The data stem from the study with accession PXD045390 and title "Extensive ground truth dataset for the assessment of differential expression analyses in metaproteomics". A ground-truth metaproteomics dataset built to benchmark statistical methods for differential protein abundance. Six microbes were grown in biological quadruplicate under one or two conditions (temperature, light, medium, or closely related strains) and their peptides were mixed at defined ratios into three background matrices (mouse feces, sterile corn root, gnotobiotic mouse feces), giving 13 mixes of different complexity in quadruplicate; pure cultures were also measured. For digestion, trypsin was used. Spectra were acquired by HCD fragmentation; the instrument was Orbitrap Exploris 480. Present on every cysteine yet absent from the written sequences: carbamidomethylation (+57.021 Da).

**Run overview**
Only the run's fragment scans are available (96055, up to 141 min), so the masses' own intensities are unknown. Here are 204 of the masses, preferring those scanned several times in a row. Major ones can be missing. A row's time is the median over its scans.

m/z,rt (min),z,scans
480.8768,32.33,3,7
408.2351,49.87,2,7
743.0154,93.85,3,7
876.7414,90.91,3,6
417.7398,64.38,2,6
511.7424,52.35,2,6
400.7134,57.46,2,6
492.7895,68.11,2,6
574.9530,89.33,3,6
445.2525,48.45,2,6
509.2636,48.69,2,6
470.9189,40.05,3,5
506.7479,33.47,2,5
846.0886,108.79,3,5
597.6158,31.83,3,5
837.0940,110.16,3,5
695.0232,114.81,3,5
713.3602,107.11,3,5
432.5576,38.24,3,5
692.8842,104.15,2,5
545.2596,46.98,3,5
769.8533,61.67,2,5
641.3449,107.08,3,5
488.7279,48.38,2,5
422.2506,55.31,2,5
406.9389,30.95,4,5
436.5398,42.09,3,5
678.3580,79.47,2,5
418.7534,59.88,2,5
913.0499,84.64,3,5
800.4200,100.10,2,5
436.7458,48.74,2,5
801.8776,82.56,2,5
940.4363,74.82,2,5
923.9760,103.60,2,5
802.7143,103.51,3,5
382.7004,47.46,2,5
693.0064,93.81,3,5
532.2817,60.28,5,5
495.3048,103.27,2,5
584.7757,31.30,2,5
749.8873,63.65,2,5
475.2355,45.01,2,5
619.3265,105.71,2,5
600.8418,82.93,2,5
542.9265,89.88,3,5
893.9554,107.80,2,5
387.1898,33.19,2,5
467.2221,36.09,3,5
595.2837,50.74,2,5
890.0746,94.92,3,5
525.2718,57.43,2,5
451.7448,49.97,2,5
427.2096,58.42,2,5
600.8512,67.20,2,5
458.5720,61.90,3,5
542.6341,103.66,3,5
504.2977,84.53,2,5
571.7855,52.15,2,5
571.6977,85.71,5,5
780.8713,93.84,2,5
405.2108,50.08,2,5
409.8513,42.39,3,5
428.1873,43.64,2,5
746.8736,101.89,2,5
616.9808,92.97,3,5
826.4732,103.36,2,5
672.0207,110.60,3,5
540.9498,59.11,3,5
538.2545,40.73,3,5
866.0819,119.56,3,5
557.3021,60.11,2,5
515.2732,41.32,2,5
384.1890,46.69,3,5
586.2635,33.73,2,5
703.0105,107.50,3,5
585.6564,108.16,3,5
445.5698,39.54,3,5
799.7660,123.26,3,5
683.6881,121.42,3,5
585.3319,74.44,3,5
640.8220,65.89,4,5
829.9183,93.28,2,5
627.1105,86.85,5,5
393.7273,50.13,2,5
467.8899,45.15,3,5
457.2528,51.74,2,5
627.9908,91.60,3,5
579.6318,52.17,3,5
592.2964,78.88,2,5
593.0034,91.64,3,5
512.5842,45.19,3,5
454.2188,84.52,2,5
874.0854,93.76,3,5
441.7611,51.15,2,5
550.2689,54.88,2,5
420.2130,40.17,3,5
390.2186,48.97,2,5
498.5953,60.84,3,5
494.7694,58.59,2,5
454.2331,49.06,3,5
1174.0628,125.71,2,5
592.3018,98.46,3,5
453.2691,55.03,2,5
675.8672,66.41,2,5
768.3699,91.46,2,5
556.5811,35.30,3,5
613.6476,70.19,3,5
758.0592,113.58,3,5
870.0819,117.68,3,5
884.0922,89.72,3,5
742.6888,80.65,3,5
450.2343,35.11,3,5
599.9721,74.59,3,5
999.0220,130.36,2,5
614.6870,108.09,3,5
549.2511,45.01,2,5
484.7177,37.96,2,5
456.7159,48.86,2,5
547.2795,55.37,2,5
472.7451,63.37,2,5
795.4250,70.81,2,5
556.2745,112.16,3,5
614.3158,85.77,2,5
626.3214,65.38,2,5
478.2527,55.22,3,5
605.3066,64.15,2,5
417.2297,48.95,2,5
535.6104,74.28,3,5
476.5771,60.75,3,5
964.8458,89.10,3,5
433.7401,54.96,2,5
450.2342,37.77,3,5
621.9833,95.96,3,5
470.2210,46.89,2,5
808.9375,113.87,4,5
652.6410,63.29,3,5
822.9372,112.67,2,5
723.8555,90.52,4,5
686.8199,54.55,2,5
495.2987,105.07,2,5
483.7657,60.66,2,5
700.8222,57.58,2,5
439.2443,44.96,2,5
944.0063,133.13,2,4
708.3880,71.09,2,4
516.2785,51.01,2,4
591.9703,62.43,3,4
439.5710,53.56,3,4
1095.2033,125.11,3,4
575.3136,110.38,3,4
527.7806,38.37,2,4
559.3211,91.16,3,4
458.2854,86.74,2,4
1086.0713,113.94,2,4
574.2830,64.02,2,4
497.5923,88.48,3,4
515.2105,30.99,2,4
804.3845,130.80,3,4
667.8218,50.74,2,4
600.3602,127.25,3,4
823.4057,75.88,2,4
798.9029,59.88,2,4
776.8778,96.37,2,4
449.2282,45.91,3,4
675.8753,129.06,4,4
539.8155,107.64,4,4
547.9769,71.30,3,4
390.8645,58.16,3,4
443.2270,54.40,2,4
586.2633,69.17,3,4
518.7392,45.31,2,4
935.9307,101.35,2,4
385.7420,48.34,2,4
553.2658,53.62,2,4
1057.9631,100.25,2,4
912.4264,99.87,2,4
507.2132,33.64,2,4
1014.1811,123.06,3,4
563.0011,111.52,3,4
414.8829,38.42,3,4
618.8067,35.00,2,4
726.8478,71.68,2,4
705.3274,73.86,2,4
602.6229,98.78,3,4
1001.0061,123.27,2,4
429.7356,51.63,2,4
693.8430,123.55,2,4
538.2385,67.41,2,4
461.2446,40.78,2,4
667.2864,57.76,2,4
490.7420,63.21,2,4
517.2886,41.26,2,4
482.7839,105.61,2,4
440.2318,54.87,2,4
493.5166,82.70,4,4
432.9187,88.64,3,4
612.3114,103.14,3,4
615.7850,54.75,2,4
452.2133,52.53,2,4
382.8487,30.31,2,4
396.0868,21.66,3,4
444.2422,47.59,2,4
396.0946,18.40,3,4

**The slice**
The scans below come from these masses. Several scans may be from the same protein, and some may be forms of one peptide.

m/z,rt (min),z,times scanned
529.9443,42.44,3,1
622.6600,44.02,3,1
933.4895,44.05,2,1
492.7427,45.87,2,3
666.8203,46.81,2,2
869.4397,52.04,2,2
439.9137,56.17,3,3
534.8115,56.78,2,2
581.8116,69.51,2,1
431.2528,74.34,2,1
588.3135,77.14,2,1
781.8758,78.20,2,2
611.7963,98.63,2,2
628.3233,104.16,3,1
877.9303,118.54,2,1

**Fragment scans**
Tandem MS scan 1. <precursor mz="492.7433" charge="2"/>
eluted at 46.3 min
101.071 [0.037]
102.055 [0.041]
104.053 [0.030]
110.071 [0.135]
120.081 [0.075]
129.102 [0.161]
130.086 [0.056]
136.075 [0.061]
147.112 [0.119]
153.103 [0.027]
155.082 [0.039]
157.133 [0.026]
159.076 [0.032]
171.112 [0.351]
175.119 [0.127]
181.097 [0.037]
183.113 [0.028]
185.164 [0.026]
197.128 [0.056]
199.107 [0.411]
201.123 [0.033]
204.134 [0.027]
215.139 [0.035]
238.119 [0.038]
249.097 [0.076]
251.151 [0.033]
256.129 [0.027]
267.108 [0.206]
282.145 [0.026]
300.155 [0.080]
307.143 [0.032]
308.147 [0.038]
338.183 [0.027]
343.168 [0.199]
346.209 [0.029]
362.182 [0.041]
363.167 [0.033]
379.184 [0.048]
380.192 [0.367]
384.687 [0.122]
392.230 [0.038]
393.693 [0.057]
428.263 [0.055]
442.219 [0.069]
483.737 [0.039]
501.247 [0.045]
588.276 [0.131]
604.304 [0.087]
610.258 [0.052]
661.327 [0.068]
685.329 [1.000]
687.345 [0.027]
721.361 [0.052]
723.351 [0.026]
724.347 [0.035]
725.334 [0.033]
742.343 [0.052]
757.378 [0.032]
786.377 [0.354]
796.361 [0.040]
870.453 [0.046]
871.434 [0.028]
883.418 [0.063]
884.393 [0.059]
Assignments: 175.119: y1, 338.183: y2, 501.247: y3, 588.276: y4, 685.329: y5, 343.168: y5^2+, 786.377: y6, 393.693: y6^2+, 442.219: y7^2+, 199.107: b2, 300.155: b3, 384.687: y6-H2O^2+, 181.097: b2-H2O, 282.145: b3-H2O, 171.112: a2, 483.737: prec-H2O^2+, 136.075: Y immonium
Candidate peptides:
#1 TPTPSYYR - firm
From: Transmembrane protein (RL3530, Q1MDF9, Rhizobium johnstonii)

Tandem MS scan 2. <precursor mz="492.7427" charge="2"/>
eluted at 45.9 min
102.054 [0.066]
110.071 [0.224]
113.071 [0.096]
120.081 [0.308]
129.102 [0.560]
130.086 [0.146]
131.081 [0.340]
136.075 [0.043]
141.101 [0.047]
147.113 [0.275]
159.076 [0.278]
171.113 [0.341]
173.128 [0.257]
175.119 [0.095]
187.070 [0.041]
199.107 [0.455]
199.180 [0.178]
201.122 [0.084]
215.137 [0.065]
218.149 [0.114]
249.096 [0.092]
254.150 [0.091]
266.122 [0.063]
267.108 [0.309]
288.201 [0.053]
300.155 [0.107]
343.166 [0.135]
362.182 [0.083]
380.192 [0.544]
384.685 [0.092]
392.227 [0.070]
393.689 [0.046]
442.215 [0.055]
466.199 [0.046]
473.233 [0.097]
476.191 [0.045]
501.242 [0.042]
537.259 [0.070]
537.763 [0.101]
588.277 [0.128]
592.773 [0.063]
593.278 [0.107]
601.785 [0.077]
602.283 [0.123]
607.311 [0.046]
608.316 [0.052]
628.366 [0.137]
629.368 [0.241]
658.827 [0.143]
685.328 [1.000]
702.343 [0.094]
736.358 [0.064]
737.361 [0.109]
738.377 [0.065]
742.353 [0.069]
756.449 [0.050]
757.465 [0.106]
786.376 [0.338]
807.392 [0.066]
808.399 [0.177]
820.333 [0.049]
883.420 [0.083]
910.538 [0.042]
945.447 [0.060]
Same precursor as scan 1 and at about the same time. The peaks in common include scan 1's y1, y3, y4, y5, y5^2+, y6, y6^2+ and y7^2+.
Assignments: 175.119: y1, 501.242: y3, 588.277: y4, 685.328: y5, 343.166: y5^2+, 786.376: y6, 393.689: y6^2+, 883.420: y7, 442.215: y7^2+, 199.107: b2, 300.155: b3, 384.685: y6-H2O^2+, 171.113: a2, 136.075: Y immonium
Candidate peptides:
#1 TPTPSYYR - firm
From: Transmembrane protein (RL3530, Q1MDF9, Rhizobium johnstonii)

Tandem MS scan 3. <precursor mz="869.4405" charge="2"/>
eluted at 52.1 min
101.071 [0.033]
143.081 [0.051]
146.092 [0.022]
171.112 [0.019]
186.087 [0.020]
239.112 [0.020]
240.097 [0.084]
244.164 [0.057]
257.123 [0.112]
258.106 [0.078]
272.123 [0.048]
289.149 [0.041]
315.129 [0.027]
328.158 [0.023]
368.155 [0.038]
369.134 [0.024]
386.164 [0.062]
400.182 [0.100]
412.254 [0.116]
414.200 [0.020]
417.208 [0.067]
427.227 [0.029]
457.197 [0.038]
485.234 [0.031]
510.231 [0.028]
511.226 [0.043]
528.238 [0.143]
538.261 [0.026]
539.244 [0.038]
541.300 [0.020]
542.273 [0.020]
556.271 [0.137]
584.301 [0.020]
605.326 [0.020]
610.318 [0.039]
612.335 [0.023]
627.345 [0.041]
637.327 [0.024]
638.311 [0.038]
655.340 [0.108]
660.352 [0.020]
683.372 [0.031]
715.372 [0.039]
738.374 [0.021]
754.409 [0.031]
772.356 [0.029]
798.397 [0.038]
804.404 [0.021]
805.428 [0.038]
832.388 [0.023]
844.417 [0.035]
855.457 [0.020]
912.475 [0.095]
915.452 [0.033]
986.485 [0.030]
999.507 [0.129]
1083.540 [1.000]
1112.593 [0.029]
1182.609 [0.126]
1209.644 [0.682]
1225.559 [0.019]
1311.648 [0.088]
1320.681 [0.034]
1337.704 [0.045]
Assignments: 244.164: y2, 715.372: y8, 844.417: y9, 915.452: y10, 986.485: y11, 1083.540: y12, 542.273: y12^2+, 1182.609: y13, 1311.648: y14, 171.112: b2, 427.227: b5, 556.271: b6, 655.340: b7, 414.200: y9-NH3^2+, 485.234: y11-NH3^2+, 538.261: b6-H2O, 539.244: b6-NH3, 637.327: b7-H2O, 638.311: b7-NH3, 627.345: a7, 186.087: int. GQ, 240.097: int. QE-H2O, 257.123: int. AGQ, 258.106: int. QE, 315.129: int. GQE, 328.158: int. AAGQ, 386.164: int. AGQE, 101.071: Q immonium
Candidate peptides:
#1 VAAGQEVPAAEGANATGPK - firm
From: Transmembrane protein (RL3530, Q1MDF9, Rhizobium johnstonii)
Probable co-eluting peptide: AAEQQPISGTAAAEPAPK/2 at m/z 868.94, with 143.081: b2, 272.123: b3, 400.182: b4, 412.254: y4, 528.238: b5, 541.300: y5, 612.335: y6, 683.372: y7, 738.374: b7, 754.409: y8, 855.457: y9, 912.475: y10, 999.507: y11, 1112.593: y12, 1209.644: y13, 1337.704: y14

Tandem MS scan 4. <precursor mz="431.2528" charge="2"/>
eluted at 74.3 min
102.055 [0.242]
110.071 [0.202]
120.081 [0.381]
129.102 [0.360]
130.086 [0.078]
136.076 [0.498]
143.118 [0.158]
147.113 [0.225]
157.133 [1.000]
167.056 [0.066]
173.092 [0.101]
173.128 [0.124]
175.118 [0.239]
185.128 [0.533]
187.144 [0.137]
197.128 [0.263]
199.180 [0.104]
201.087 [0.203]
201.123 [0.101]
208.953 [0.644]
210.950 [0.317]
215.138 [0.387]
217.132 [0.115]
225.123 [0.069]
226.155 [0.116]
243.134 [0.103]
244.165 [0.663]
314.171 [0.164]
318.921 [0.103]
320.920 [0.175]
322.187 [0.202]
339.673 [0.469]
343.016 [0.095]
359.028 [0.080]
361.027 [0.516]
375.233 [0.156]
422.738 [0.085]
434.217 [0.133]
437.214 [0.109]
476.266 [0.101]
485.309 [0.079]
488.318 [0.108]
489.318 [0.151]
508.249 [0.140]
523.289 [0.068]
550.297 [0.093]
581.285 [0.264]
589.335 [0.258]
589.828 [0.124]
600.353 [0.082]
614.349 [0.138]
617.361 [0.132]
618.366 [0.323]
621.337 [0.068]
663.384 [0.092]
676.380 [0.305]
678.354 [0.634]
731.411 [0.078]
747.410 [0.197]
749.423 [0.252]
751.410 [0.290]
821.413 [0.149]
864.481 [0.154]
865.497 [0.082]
Assignments: nothing assigned
Candidate peptides: no confident match

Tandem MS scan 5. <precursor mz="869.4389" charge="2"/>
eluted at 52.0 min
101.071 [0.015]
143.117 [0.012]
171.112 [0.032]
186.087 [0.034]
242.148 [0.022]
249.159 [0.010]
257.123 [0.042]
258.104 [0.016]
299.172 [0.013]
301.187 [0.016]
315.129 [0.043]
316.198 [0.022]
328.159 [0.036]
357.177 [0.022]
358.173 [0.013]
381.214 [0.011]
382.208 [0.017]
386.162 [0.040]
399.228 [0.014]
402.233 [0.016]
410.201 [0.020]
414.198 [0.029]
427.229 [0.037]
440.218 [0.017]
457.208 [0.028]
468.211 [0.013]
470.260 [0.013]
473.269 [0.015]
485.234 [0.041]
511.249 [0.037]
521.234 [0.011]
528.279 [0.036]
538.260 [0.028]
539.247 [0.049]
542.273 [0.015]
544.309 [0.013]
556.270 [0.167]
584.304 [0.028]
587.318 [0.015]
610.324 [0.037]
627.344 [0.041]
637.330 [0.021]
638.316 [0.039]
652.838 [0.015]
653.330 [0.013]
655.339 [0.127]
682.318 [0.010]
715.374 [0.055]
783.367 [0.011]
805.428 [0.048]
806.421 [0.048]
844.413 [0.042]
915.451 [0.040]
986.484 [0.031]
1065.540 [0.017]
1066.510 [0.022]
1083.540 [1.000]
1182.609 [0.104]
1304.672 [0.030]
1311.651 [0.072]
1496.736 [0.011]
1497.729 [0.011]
The same precursor as scan 3 and at about the same time. Shared peaks include scan 3's y8, y9, y10, y11, y12, y12^2+, y13 and y14.
Assignments: 301.187: y3, 402.233: y4, 473.269: y5, 587.318: y6, 715.374: y8, 844.413: y9, 915.451: y10, 986.484: y11, 1083.540: y12, 542.273: y12^2+, 1182.609: y13, 1311.651: y14, 1496.736: y16, 171.112: b2, 242.148: b3, 299.172: b4, 427.229: b5, 556.270: b6, 655.339: b7, 414.198: y9-NH3^2+, 485.234: y11-NH3^2+, 1066.510: y12-NH3, 410.201: b5-NH3, 538.260: b6-H2O, 539.247: b6-NH3, 637.330: b7-H2O, 638.316: b7-NH3, 143.117: a2, 528.279: a6, 627.344: a7, 186.087: int. GQ, 257.123: int. AGQ, 315.129: int. GQE, 328.159: int. AAGQ, 357.177: int. QEV, 358.173: int. ANAT, 101.071: Q immonium, 1497.729: y16 isotope
Candidate peptides:
#1 VAAGQEVPAAEGANATGPK - firm
From: Transmembrane protein (RL3530, Q1MDF9, Rhizobium johnstonii)

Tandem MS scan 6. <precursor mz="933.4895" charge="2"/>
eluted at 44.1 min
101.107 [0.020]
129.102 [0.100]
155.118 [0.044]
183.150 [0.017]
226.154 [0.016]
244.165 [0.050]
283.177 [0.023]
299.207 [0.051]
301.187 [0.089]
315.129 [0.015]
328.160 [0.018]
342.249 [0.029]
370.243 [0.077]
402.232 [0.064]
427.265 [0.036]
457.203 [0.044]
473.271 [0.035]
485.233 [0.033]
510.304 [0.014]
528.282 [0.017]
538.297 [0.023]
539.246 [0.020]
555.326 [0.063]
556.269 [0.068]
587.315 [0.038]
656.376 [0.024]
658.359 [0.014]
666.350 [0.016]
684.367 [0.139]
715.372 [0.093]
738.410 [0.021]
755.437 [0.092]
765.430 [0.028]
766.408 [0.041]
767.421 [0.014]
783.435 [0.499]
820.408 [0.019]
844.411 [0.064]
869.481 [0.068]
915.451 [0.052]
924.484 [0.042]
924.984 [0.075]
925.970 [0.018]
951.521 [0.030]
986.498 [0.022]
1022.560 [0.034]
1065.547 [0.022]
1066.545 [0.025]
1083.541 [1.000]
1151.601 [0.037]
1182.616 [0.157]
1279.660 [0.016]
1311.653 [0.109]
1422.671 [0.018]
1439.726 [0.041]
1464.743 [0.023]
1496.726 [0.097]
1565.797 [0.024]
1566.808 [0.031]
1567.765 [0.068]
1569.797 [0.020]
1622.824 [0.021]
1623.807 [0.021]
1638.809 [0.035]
Relative to scan 3, the neutral mass is about 128.10 Da heavier. Recurring here: that scan's y2, y8, y9, y10, y11, y12, y13 and y14. Moved by the same mass: that scan's b2 to 299.207 (b3 here), b5 to 555.326 (b6 here), b6 to 684.367 (b7 here), b7 to 783.435 (b8 here).
Assignments: 244.165: y2, 301.187: y3, 402.232: y4, 473.271: y5, 587.315: y6, 658.359: y7, 715.372: y8, 844.411: y9, 915.451: y10, 986.498: y11, 1083.541: y12, 1182.616: y13, 1311.653: y14, 1439.726: y15, 1496.726: y16, 1567.765: y17, 1638.809: y18, 299.207: b3, 370.243: b4, 427.265: b5, 555.326: b6, 684.367: b7, 783.435: b8, 951.521: b10, 1022.560: b11, 1151.601: b12, 1279.660: b14, 1464.743: b16, 1565.797: b17, 1622.824: b18, 129.102: y1-H2O, 226.154: y2-H2O, 283.177: y3-H2O, 485.233: y11-NH3^2+, 1422.671: y15-NH3, 538.297: b6-NH3, 666.350: b7-H2O, 765.430: b8-H2O, 766.408: b8-NH3, 101.107: a1, 342.249: a4, 656.376: a7, 755.437: a8, 924.484: prec-H2O^2+, 924.984: prec-NH3^2+, 315.129: int. GQE, 328.160: int. AAGQ, 1566.808: b17 isotope
Candidate peptides:
#1 KVAAGQEVPAAEGANATGPK - firm
From: Transmembrane protein (RL3530, Q1MDF9, Rhizobium johnstonii)

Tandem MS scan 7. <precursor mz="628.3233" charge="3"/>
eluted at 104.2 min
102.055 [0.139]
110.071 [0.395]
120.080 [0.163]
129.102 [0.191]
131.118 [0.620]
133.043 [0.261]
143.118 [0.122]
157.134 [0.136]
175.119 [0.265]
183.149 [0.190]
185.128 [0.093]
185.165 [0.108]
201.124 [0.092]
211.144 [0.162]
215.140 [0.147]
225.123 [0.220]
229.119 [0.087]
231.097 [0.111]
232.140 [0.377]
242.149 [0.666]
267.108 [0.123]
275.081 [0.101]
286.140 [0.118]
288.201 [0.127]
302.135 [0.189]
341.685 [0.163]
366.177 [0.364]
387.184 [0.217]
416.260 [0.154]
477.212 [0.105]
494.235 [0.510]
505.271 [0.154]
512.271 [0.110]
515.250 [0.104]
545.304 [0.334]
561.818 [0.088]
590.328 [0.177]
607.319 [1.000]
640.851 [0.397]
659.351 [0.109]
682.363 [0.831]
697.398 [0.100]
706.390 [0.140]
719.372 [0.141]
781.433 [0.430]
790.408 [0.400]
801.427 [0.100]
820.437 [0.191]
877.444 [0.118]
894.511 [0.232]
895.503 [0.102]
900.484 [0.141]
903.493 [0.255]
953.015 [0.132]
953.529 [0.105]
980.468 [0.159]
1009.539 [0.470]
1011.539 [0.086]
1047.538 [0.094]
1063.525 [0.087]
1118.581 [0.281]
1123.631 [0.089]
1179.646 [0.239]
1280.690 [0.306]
Assignments: 175.119: y1, 232.140: y2, 494.235: y4, 607.319: y5, 706.390: y6, 820.437: y7, 980.468: y8, 719.372: b6, 790.408: b7, 903.493: b8, 1063.525: b9, 477.212: y4-NH3, 120.080: F immonium, 133.043: C(cam) immonium
Candidate peptides:
#1 KFNTDLALCNVIFDGR - firm
From: Transmembrane protein (RL3530, Q1MDF9, Rhizobium johnstonii)
Probable co-eluting peptide: LQVEHPITEAITGIDLVHEQIR/4 at m/z 628.59, with 242.149: b2, 288.201: y2, 416.260: y3, 545.304: y4, 682.363: y5, 781.433: y6, 894.511: y7, 1009.539: y8, 1118.581: b10, 1179.646: y10, 1280.690: y11

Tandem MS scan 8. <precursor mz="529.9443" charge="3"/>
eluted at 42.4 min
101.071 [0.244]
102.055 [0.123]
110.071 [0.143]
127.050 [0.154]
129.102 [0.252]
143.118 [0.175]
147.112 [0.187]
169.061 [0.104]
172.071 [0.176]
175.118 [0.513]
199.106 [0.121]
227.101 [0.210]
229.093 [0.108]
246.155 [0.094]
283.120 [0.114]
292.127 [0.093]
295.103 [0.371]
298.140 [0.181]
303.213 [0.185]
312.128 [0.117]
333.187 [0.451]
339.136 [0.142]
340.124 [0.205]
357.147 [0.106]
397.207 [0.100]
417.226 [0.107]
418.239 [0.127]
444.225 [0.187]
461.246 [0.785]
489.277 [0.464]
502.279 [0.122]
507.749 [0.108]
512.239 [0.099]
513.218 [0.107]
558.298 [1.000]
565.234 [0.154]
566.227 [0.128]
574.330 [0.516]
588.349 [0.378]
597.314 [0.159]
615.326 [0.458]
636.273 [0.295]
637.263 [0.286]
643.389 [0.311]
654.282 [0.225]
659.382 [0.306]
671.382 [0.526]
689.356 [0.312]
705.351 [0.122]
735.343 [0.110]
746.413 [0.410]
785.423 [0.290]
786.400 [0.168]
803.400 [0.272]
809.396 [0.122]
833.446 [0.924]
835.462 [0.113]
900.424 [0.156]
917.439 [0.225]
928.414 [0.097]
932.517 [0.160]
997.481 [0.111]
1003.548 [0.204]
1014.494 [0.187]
Assignments: 175.118: y1, 246.155: y2, 333.187: y3, 461.246: y4, 574.330: y5, 689.356: y6, 803.400: y7, 917.439: y8, 558.298: b6, 671.382: b7, 785.423: b8, 1014.494: b10, 507.749: b10^2+, 643.389: a7, 101.071: Q immonium
Candidate peptides:
#1 VRGTSGINNDLQSAR - firm
From: Transmembrane protein (RL3530, Q1MDF9, Rhizobium johnstonii)

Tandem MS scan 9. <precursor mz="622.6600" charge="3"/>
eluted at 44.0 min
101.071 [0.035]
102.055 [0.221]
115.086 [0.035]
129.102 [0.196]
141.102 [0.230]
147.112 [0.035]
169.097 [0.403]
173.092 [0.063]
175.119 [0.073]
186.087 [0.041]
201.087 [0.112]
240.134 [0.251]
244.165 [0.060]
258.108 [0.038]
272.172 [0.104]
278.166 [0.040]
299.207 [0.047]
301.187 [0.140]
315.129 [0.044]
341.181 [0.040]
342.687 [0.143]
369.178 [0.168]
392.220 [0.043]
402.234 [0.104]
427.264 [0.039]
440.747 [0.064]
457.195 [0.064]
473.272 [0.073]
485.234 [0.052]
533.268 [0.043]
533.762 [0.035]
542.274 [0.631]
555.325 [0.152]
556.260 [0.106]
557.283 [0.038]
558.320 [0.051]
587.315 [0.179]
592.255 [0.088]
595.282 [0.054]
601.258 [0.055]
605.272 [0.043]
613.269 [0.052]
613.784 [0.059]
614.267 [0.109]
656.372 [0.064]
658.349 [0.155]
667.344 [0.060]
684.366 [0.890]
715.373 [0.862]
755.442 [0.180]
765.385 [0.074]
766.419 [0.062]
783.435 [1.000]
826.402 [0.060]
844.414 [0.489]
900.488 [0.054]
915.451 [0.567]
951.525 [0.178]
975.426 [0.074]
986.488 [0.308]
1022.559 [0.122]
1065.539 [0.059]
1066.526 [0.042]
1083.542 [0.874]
Same neutral mass as scan 6, at another charge and at about the same time. The peaks in common include that scan's y5, y6, y7, y8, y9, y10, y11 and y12.
Assignments: 147.112: y1, 244.165: y2, 301.187: y3, 402.234: y4, 473.272: y5, 587.315: y6, 658.349: y7, 715.373: y8, 844.414: y9, 915.451: y10, 986.488: y11, 1083.542: y12, 542.274: y12^2+, 299.207: b3, 427.264: b5, 555.325: b6, 278.166: b6^2+, 684.366: b7, 342.687: b7^2+, 783.435: b8, 392.220: b8^2+, 440.747: b9^2+, 951.525: b10, 1022.559: b11, 129.102: y1-H2O, 826.402: y9-H2O, 485.234: y11-NH3^2+, 1065.539: y12-H2O, 533.268: y12-H2O^2+, 533.762: y12-NH3^2+, 141.102: b3-H2O^2+, 667.344: b7-NH3, 656.372: a7, 755.442: a8, 169.097: int. PA, 173.092: int. AT, 186.087: int. GQ, 201.087: int. AE, 240.134: int. PAA, 258.108: int. QE, 315.129: int. GQE, 369.178: int. PAAE, 101.071: Q immonium, 102.055: E immonium
Candidate peptides:
#1 KVAAGQEVPAAEGANATGPK - firm
From: Transmembrane protein (RL3530, Q1MDF9, Rhizobium johnstonii)

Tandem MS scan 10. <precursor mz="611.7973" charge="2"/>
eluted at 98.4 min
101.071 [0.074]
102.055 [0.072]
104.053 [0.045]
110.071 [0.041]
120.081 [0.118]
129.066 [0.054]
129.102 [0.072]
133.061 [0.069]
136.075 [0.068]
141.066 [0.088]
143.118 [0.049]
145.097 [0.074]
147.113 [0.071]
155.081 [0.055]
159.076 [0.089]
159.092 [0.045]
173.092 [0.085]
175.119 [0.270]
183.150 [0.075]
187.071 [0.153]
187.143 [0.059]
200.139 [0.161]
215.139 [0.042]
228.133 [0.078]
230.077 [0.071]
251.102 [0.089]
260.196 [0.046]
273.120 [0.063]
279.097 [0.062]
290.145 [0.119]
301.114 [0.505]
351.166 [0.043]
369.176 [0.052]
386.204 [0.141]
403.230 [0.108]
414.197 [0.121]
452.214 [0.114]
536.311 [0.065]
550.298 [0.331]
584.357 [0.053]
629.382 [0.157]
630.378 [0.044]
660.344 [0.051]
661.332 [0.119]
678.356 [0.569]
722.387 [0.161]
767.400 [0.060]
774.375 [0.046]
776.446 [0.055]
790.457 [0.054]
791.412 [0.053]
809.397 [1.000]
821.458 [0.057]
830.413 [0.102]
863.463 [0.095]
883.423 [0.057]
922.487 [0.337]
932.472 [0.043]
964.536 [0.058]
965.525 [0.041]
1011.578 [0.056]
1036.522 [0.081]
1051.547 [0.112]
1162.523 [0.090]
Assignments: 175.119: y1, 290.145: y2, 403.230: y3, 550.298: y4, 678.356: y5, 809.397: y6, 922.487: y7, 1036.522: y8, 187.071: b2, 301.114: b3, 414.197: b4, 386.204: y3-NH3, 660.344: y5-H2O, 661.332: y5-NH3, 159.076: a2, 273.120: a3, 200.139: int. NL-CO, 228.133: int. NL, 230.077: int. DN, 101.071: Q immonium, 104.053: M immonium, 120.081: F immonium
Candidate peptides:
#1 ADNLMQFIDR - firm
From: Transmembrane protein (RL3530, Q1MDF9, Rhizobium johnstonii)

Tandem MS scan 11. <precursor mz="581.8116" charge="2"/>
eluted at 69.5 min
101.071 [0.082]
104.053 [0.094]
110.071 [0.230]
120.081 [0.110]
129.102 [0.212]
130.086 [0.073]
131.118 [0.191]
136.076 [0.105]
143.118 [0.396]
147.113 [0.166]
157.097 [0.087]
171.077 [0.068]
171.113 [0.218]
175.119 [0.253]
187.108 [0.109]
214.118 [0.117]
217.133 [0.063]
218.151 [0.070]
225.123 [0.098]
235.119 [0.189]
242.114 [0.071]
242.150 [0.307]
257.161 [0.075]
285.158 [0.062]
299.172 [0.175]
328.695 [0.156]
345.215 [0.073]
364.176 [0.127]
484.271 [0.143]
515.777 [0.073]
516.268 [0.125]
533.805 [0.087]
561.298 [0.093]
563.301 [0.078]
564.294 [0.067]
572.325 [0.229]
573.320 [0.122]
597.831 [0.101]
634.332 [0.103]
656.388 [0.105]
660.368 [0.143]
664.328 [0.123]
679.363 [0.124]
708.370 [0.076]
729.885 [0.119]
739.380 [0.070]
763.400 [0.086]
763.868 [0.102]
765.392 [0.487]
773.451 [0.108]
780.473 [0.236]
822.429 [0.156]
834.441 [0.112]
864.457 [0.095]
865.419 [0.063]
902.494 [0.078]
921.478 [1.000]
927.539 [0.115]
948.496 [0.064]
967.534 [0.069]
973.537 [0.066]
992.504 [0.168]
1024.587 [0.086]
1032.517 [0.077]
Assignments: 175.119: y1, 561.298: y5, 660.368: y6, 773.451: y7, 902.494: y8, 973.537: y9, 171.077: b2-H2O, 242.114: b3-H2O
Candidate peptides:
#1 TSAELVDTLGR selected as M+1 - good
From: Transmembrane protein (RL3530, Q1MDF9, Rhizobium johnstonii)
Probable co-eluting peptide: AVASAVFGDPTK/2 at m/z 581.81, with 147.113: y1, 171.113: b2, 242.150: b3, 345.215: y3, 664.328: y6, 763.400: y7, 834.441: y8, 992.504: y10

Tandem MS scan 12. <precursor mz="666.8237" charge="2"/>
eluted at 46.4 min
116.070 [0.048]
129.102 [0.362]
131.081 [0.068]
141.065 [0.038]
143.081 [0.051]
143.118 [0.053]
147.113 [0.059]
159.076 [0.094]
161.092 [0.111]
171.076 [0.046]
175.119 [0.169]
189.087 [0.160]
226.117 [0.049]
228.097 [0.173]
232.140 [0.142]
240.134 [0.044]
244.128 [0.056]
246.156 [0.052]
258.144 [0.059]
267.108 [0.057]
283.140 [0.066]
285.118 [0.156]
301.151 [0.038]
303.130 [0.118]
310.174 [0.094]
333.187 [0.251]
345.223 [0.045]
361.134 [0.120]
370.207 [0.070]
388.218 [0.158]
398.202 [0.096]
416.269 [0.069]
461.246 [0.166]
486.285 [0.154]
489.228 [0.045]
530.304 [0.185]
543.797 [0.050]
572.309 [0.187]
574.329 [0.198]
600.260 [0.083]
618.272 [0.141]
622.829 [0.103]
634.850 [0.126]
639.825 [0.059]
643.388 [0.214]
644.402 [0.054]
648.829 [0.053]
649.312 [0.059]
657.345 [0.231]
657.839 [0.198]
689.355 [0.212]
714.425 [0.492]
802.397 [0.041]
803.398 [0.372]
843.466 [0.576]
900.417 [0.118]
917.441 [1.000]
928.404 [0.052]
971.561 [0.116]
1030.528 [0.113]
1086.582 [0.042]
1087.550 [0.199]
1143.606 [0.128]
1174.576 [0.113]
Compared with scan 8, this peptide measures about 255.18 Da lighter. Shared peaks include scan 8's y1, y2, y3, y4, y5, y6, y7 and y8.
Assignments: 175.119: y1, 246.156: y2, 333.187: y3, 461.246: y4, 574.329: y5, 689.355: y6, 803.398: y7, 917.441: y8, 1030.528: y9, 1087.550: y10, 1174.576: y11, 159.076: b2, 303.130: b4, 900.417: y8-NH3, 141.065: b2-H2O, 228.097: b3-H2O, 285.118: b4-H2O, 398.202: b5-H2O, 131.081: a2, 240.134: int. SGI-H2O, 258.144: int. SGI
Candidate peptides:
#1 GTSGINNDLQSAR - good
From: Transmembrane protein (RL3530, Q1MDF9, Rhizobium johnstonii)
Probable co-eluting peptide: STGDKEALNAIGR/2 at m/z 666.35, with 189.087: b2, 232.140: y2, 345.223: y3, 361.134: b4, 489.228: b5, 530.304: y5, 618.272: b6, 643.388: y6, 714.425: y7, 802.397: b8, 843.466: y8, 971.561: y9, 1086.582: y10, 1143.606: y11

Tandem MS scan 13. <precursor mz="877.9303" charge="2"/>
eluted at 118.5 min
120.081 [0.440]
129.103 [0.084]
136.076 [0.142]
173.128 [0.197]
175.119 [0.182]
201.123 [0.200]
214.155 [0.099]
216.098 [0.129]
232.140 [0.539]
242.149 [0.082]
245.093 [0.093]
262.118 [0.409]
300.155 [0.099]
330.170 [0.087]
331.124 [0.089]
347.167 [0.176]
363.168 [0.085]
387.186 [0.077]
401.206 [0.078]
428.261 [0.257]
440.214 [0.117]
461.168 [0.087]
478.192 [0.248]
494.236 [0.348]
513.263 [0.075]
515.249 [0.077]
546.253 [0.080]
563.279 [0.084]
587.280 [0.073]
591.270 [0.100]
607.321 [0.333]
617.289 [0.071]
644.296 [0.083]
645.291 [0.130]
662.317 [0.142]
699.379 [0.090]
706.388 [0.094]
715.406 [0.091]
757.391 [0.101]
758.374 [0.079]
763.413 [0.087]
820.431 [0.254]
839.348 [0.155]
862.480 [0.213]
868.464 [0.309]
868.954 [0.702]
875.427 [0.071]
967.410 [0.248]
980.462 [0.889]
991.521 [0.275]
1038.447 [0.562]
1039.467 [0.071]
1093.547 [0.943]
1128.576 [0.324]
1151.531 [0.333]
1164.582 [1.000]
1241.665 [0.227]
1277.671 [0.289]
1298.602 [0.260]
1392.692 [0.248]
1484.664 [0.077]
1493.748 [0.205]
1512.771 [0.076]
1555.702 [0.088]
Against scan 7, this peptide measures about 128.10 Da lighter. Shared peaks include scan 7's y1, y2, y4, y5, y6, y7 and y8. Moved by the same mass: that scan's b7 to 662.317 (b6 here).
Assignments: 175.119: y1, 232.140: y2, 347.167: y3, 494.236: y4, 607.321: y5, 706.388: y6, 820.431: y7, 980.462: y8, 1093.547: y9, 1164.582: y10, 1277.671: y11, 1392.692: y12, 1493.748: y13, 262.118: b2, 363.168: b3, 478.192: b4, 662.317: b6, 245.093: b2-NH3, 461.168: b4-NH3, 645.291: b6-NH3, 757.391: b7-H2O, 758.374: b7-NH3, 216.098: int. NT, 300.155: int. DLA, 331.124: int. NTD, 120.081: F immonium
Candidate peptides:
#1 FNTDLALCNVIFDGR - firm
From: Transmembrane protein (RL3530, Q1MDF9, Rhizobium johnstonii)

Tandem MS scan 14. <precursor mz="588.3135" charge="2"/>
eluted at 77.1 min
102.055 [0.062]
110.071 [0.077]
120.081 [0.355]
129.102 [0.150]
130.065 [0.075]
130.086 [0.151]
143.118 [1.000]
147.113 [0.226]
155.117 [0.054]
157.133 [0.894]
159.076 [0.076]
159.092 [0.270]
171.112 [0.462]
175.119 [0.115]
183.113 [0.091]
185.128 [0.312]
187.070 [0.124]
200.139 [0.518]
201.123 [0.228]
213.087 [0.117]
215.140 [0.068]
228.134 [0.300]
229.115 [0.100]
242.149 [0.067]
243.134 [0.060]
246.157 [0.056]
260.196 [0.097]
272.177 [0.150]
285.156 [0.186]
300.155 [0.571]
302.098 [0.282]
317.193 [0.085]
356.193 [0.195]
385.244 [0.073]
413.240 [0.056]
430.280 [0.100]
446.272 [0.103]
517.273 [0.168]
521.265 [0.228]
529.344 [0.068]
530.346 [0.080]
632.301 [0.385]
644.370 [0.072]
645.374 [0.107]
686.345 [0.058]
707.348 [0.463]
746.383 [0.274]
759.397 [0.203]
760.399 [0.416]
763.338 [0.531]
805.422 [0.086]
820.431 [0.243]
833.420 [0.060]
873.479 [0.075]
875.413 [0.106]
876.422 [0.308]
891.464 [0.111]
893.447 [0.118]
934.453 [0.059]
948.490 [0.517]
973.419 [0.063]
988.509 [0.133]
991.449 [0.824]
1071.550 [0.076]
Assignments: 175.119: y1, 521.265: y5, 707.348: y6, 820.431: y7, 891.464: y8, 948.490: y9, 228.134: b2, 285.156: b3, 356.193: b4, 200.139: a2, 242.149: int. LGA, 159.092: W immonium
Candidate peptides:
#1 NLGAIWGSTTR - good
From: Transmembrane protein (RL3530, Q1MDF9, Rhizobium johnstonii)
Probable co-eluting peptide: ADDIDDVIAAR/2 at m/z 587.29, with 187.070: b2, 246.157: y2, 302.098: b3, 317.193: y3, 430.280: y4, 529.344: y5, 644.370: y6, 759.397: y7

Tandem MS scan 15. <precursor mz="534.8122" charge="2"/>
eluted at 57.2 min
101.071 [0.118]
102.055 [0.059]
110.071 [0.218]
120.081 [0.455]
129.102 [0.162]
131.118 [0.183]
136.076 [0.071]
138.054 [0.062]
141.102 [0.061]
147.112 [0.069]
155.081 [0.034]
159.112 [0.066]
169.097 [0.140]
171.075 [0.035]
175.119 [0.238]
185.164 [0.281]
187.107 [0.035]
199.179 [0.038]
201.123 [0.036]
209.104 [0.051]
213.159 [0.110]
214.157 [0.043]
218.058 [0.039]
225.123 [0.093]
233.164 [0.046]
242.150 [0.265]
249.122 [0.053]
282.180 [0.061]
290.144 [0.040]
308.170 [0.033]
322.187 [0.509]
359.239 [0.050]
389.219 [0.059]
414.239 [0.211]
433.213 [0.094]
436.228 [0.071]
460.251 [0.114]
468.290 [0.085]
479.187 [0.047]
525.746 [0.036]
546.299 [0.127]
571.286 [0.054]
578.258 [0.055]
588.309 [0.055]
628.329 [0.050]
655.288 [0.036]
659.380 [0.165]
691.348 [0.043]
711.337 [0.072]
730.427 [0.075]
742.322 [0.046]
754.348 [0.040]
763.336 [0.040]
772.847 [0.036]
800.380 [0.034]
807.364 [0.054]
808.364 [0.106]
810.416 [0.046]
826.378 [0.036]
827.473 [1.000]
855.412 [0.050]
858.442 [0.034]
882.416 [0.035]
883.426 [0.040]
Assignments: 175.119: y1, 433.213: y4, 546.299: y5, 659.380: y6, 730.427: y7, 827.473: y8, 414.239: y8^2+, 242.150: b2, 225.123: b2-NH3, 214.157: a2, 282.180: int. PAI, 101.071: Q immonium
Candidate peptides:
#1 IQPAIISNGR - firm
From: Transmembrane protein (RL3530, Q1MDF9, Rhizobium johnstonii)

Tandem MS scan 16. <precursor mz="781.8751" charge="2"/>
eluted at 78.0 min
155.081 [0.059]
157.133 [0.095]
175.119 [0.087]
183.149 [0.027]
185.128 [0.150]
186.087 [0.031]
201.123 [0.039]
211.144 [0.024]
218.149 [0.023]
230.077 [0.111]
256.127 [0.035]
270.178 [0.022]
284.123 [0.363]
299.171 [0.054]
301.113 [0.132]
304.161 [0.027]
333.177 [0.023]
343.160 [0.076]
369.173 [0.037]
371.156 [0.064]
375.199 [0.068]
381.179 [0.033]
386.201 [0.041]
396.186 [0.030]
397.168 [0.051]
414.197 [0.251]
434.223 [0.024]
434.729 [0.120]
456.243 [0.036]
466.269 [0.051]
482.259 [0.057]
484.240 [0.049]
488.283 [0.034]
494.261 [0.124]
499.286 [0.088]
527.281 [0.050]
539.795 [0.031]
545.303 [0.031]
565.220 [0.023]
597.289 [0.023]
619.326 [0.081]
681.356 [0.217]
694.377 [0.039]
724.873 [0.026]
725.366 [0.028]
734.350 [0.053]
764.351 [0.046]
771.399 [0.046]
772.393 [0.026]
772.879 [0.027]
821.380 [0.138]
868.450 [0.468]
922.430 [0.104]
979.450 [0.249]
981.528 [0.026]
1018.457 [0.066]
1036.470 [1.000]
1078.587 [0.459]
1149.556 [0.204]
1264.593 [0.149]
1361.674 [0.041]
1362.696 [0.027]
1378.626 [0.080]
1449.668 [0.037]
Assignments: 175.119: y1, 304.161: y2, 375.199: y3, 488.283: y4, 619.326: y5, 734.350: y6, 821.380: y7, 922.430: y8, 979.450: y9, 1036.470: y10, 1149.556: y11, 1264.593: y12, 1378.626: y13, 1449.668: y14, 185.128: b2, 299.171: b3, 414.197: b4, 527.281: b5, 1018.457: y10-H2O, 396.186: b4-H2O, 397.168: b4-NH3, 157.133: a2, 386.201: a4, 499.286: a5, 772.879: prec-H2O^2+, 186.087: int. AN, 230.077: int. ND, 301.113: int. AND, 343.160: int. NDL
Candidate peptides:
#1 IANDLGGTSDMLAER - firm
From: Transmembrane protein (RL3530, Q1MDF9, Rhizobium johnstonii)
Probable co-eluting peptide: ISPGEPLPPEGEIAR/2 at m/z 781.41, with 201.123: b2, 484.240: b5, 545.303: y5, 694.377: b7, 771.399: y7, 868.450: y8, 1078.587: y10

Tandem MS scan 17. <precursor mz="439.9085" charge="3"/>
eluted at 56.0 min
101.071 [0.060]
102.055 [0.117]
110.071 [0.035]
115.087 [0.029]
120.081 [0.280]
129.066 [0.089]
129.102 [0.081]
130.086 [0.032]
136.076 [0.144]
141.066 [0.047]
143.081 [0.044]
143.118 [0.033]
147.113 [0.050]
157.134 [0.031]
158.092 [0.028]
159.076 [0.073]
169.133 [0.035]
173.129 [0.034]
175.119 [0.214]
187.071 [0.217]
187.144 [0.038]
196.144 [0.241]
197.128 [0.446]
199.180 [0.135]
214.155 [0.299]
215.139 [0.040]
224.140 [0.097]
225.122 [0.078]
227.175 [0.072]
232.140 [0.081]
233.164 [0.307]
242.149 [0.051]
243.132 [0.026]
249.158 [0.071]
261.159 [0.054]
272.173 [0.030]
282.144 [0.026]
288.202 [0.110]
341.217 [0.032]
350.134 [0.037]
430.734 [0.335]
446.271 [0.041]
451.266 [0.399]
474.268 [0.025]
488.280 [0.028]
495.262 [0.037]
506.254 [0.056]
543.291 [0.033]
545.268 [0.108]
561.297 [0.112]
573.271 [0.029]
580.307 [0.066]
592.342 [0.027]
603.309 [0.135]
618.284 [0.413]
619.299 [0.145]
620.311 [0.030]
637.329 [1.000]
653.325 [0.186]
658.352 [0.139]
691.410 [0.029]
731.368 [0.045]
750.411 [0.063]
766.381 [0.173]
Assignments: 175.119: y1, 232.140: y2, 446.271: y4, 561.297: y5, 545.268: b5, 658.352: b6, 158.092: y1-NH3, 543.291: y5-H2O, 102.055: E immonium
Candidate peptides:
#1 RTSAELVDTLGR - good
From: Transmembrane protein (RL3530, Q1MDF9, Rhizobium johnstonii)
Probable co-eluting peptide: QIGEYLR/2 at m/z 439.74, with 242.149: b2, 288.202: y2, 451.266: y3, 580.307: y4, 637.329: y5, 750.411: y6

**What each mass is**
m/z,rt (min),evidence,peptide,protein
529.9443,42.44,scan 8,VRGTSGINNDLQSAR,Transmembrane protein (Q1MDF9)
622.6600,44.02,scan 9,KVAAGQEVPAAEGANATGPK,Transmembrane protein (Q1MDF9)
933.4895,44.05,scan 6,KVAAGQEVPAAEGANATGPK,Transmembrane protein (Q1MDF9)
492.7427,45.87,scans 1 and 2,TPTPSYYR,Transmembrane protein (Q1MDF9)
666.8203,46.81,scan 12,GTSGINNDLQSAR,Transmembrane protein (Q1MDF9)
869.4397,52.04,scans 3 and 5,VAAGQEVPAAEGANATGPK,Transmembrane protein (Q1MDF9)
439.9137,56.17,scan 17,RTSAELVDTLGR,Transmembrane protein (Q1MDF9)
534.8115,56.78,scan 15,IQPAIISNGR,Transmembrane protein (Q1MDF9)
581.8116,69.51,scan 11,TSAELVDTLGR selected as M+1,Transmembrane protein (Q1MDF9)
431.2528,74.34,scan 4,not assigned,-
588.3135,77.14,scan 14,NLGAIWGSTTR,Transmembrane protein (Q1MDF9)
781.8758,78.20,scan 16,IANDLGGTSDMLAER,Transmembrane protein (Q1MDF9)
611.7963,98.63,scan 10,ADNLMQFIDR,Transmembrane protein (Q1MDF9)
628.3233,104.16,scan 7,KFNTDLALCNVIFDGR,Transmembrane protein (Q1MDF9)
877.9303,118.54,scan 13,FNTDLALCNVIFDGR,Transmembrane protein (Q1MDF9)

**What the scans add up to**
- Scans 1, 2, 3, 5, 6, 7, 8, 9, 10, 11, 12, 13, 14, 15, 16 and 17: 13 peptides of Transmembrane protein (RL3530, Q1MDF9, Rhizobium johnstonii). These scans cover residues 87-106, 168-194, 215-222, 230-270, 316-326 and 334-343 of its 376 residues.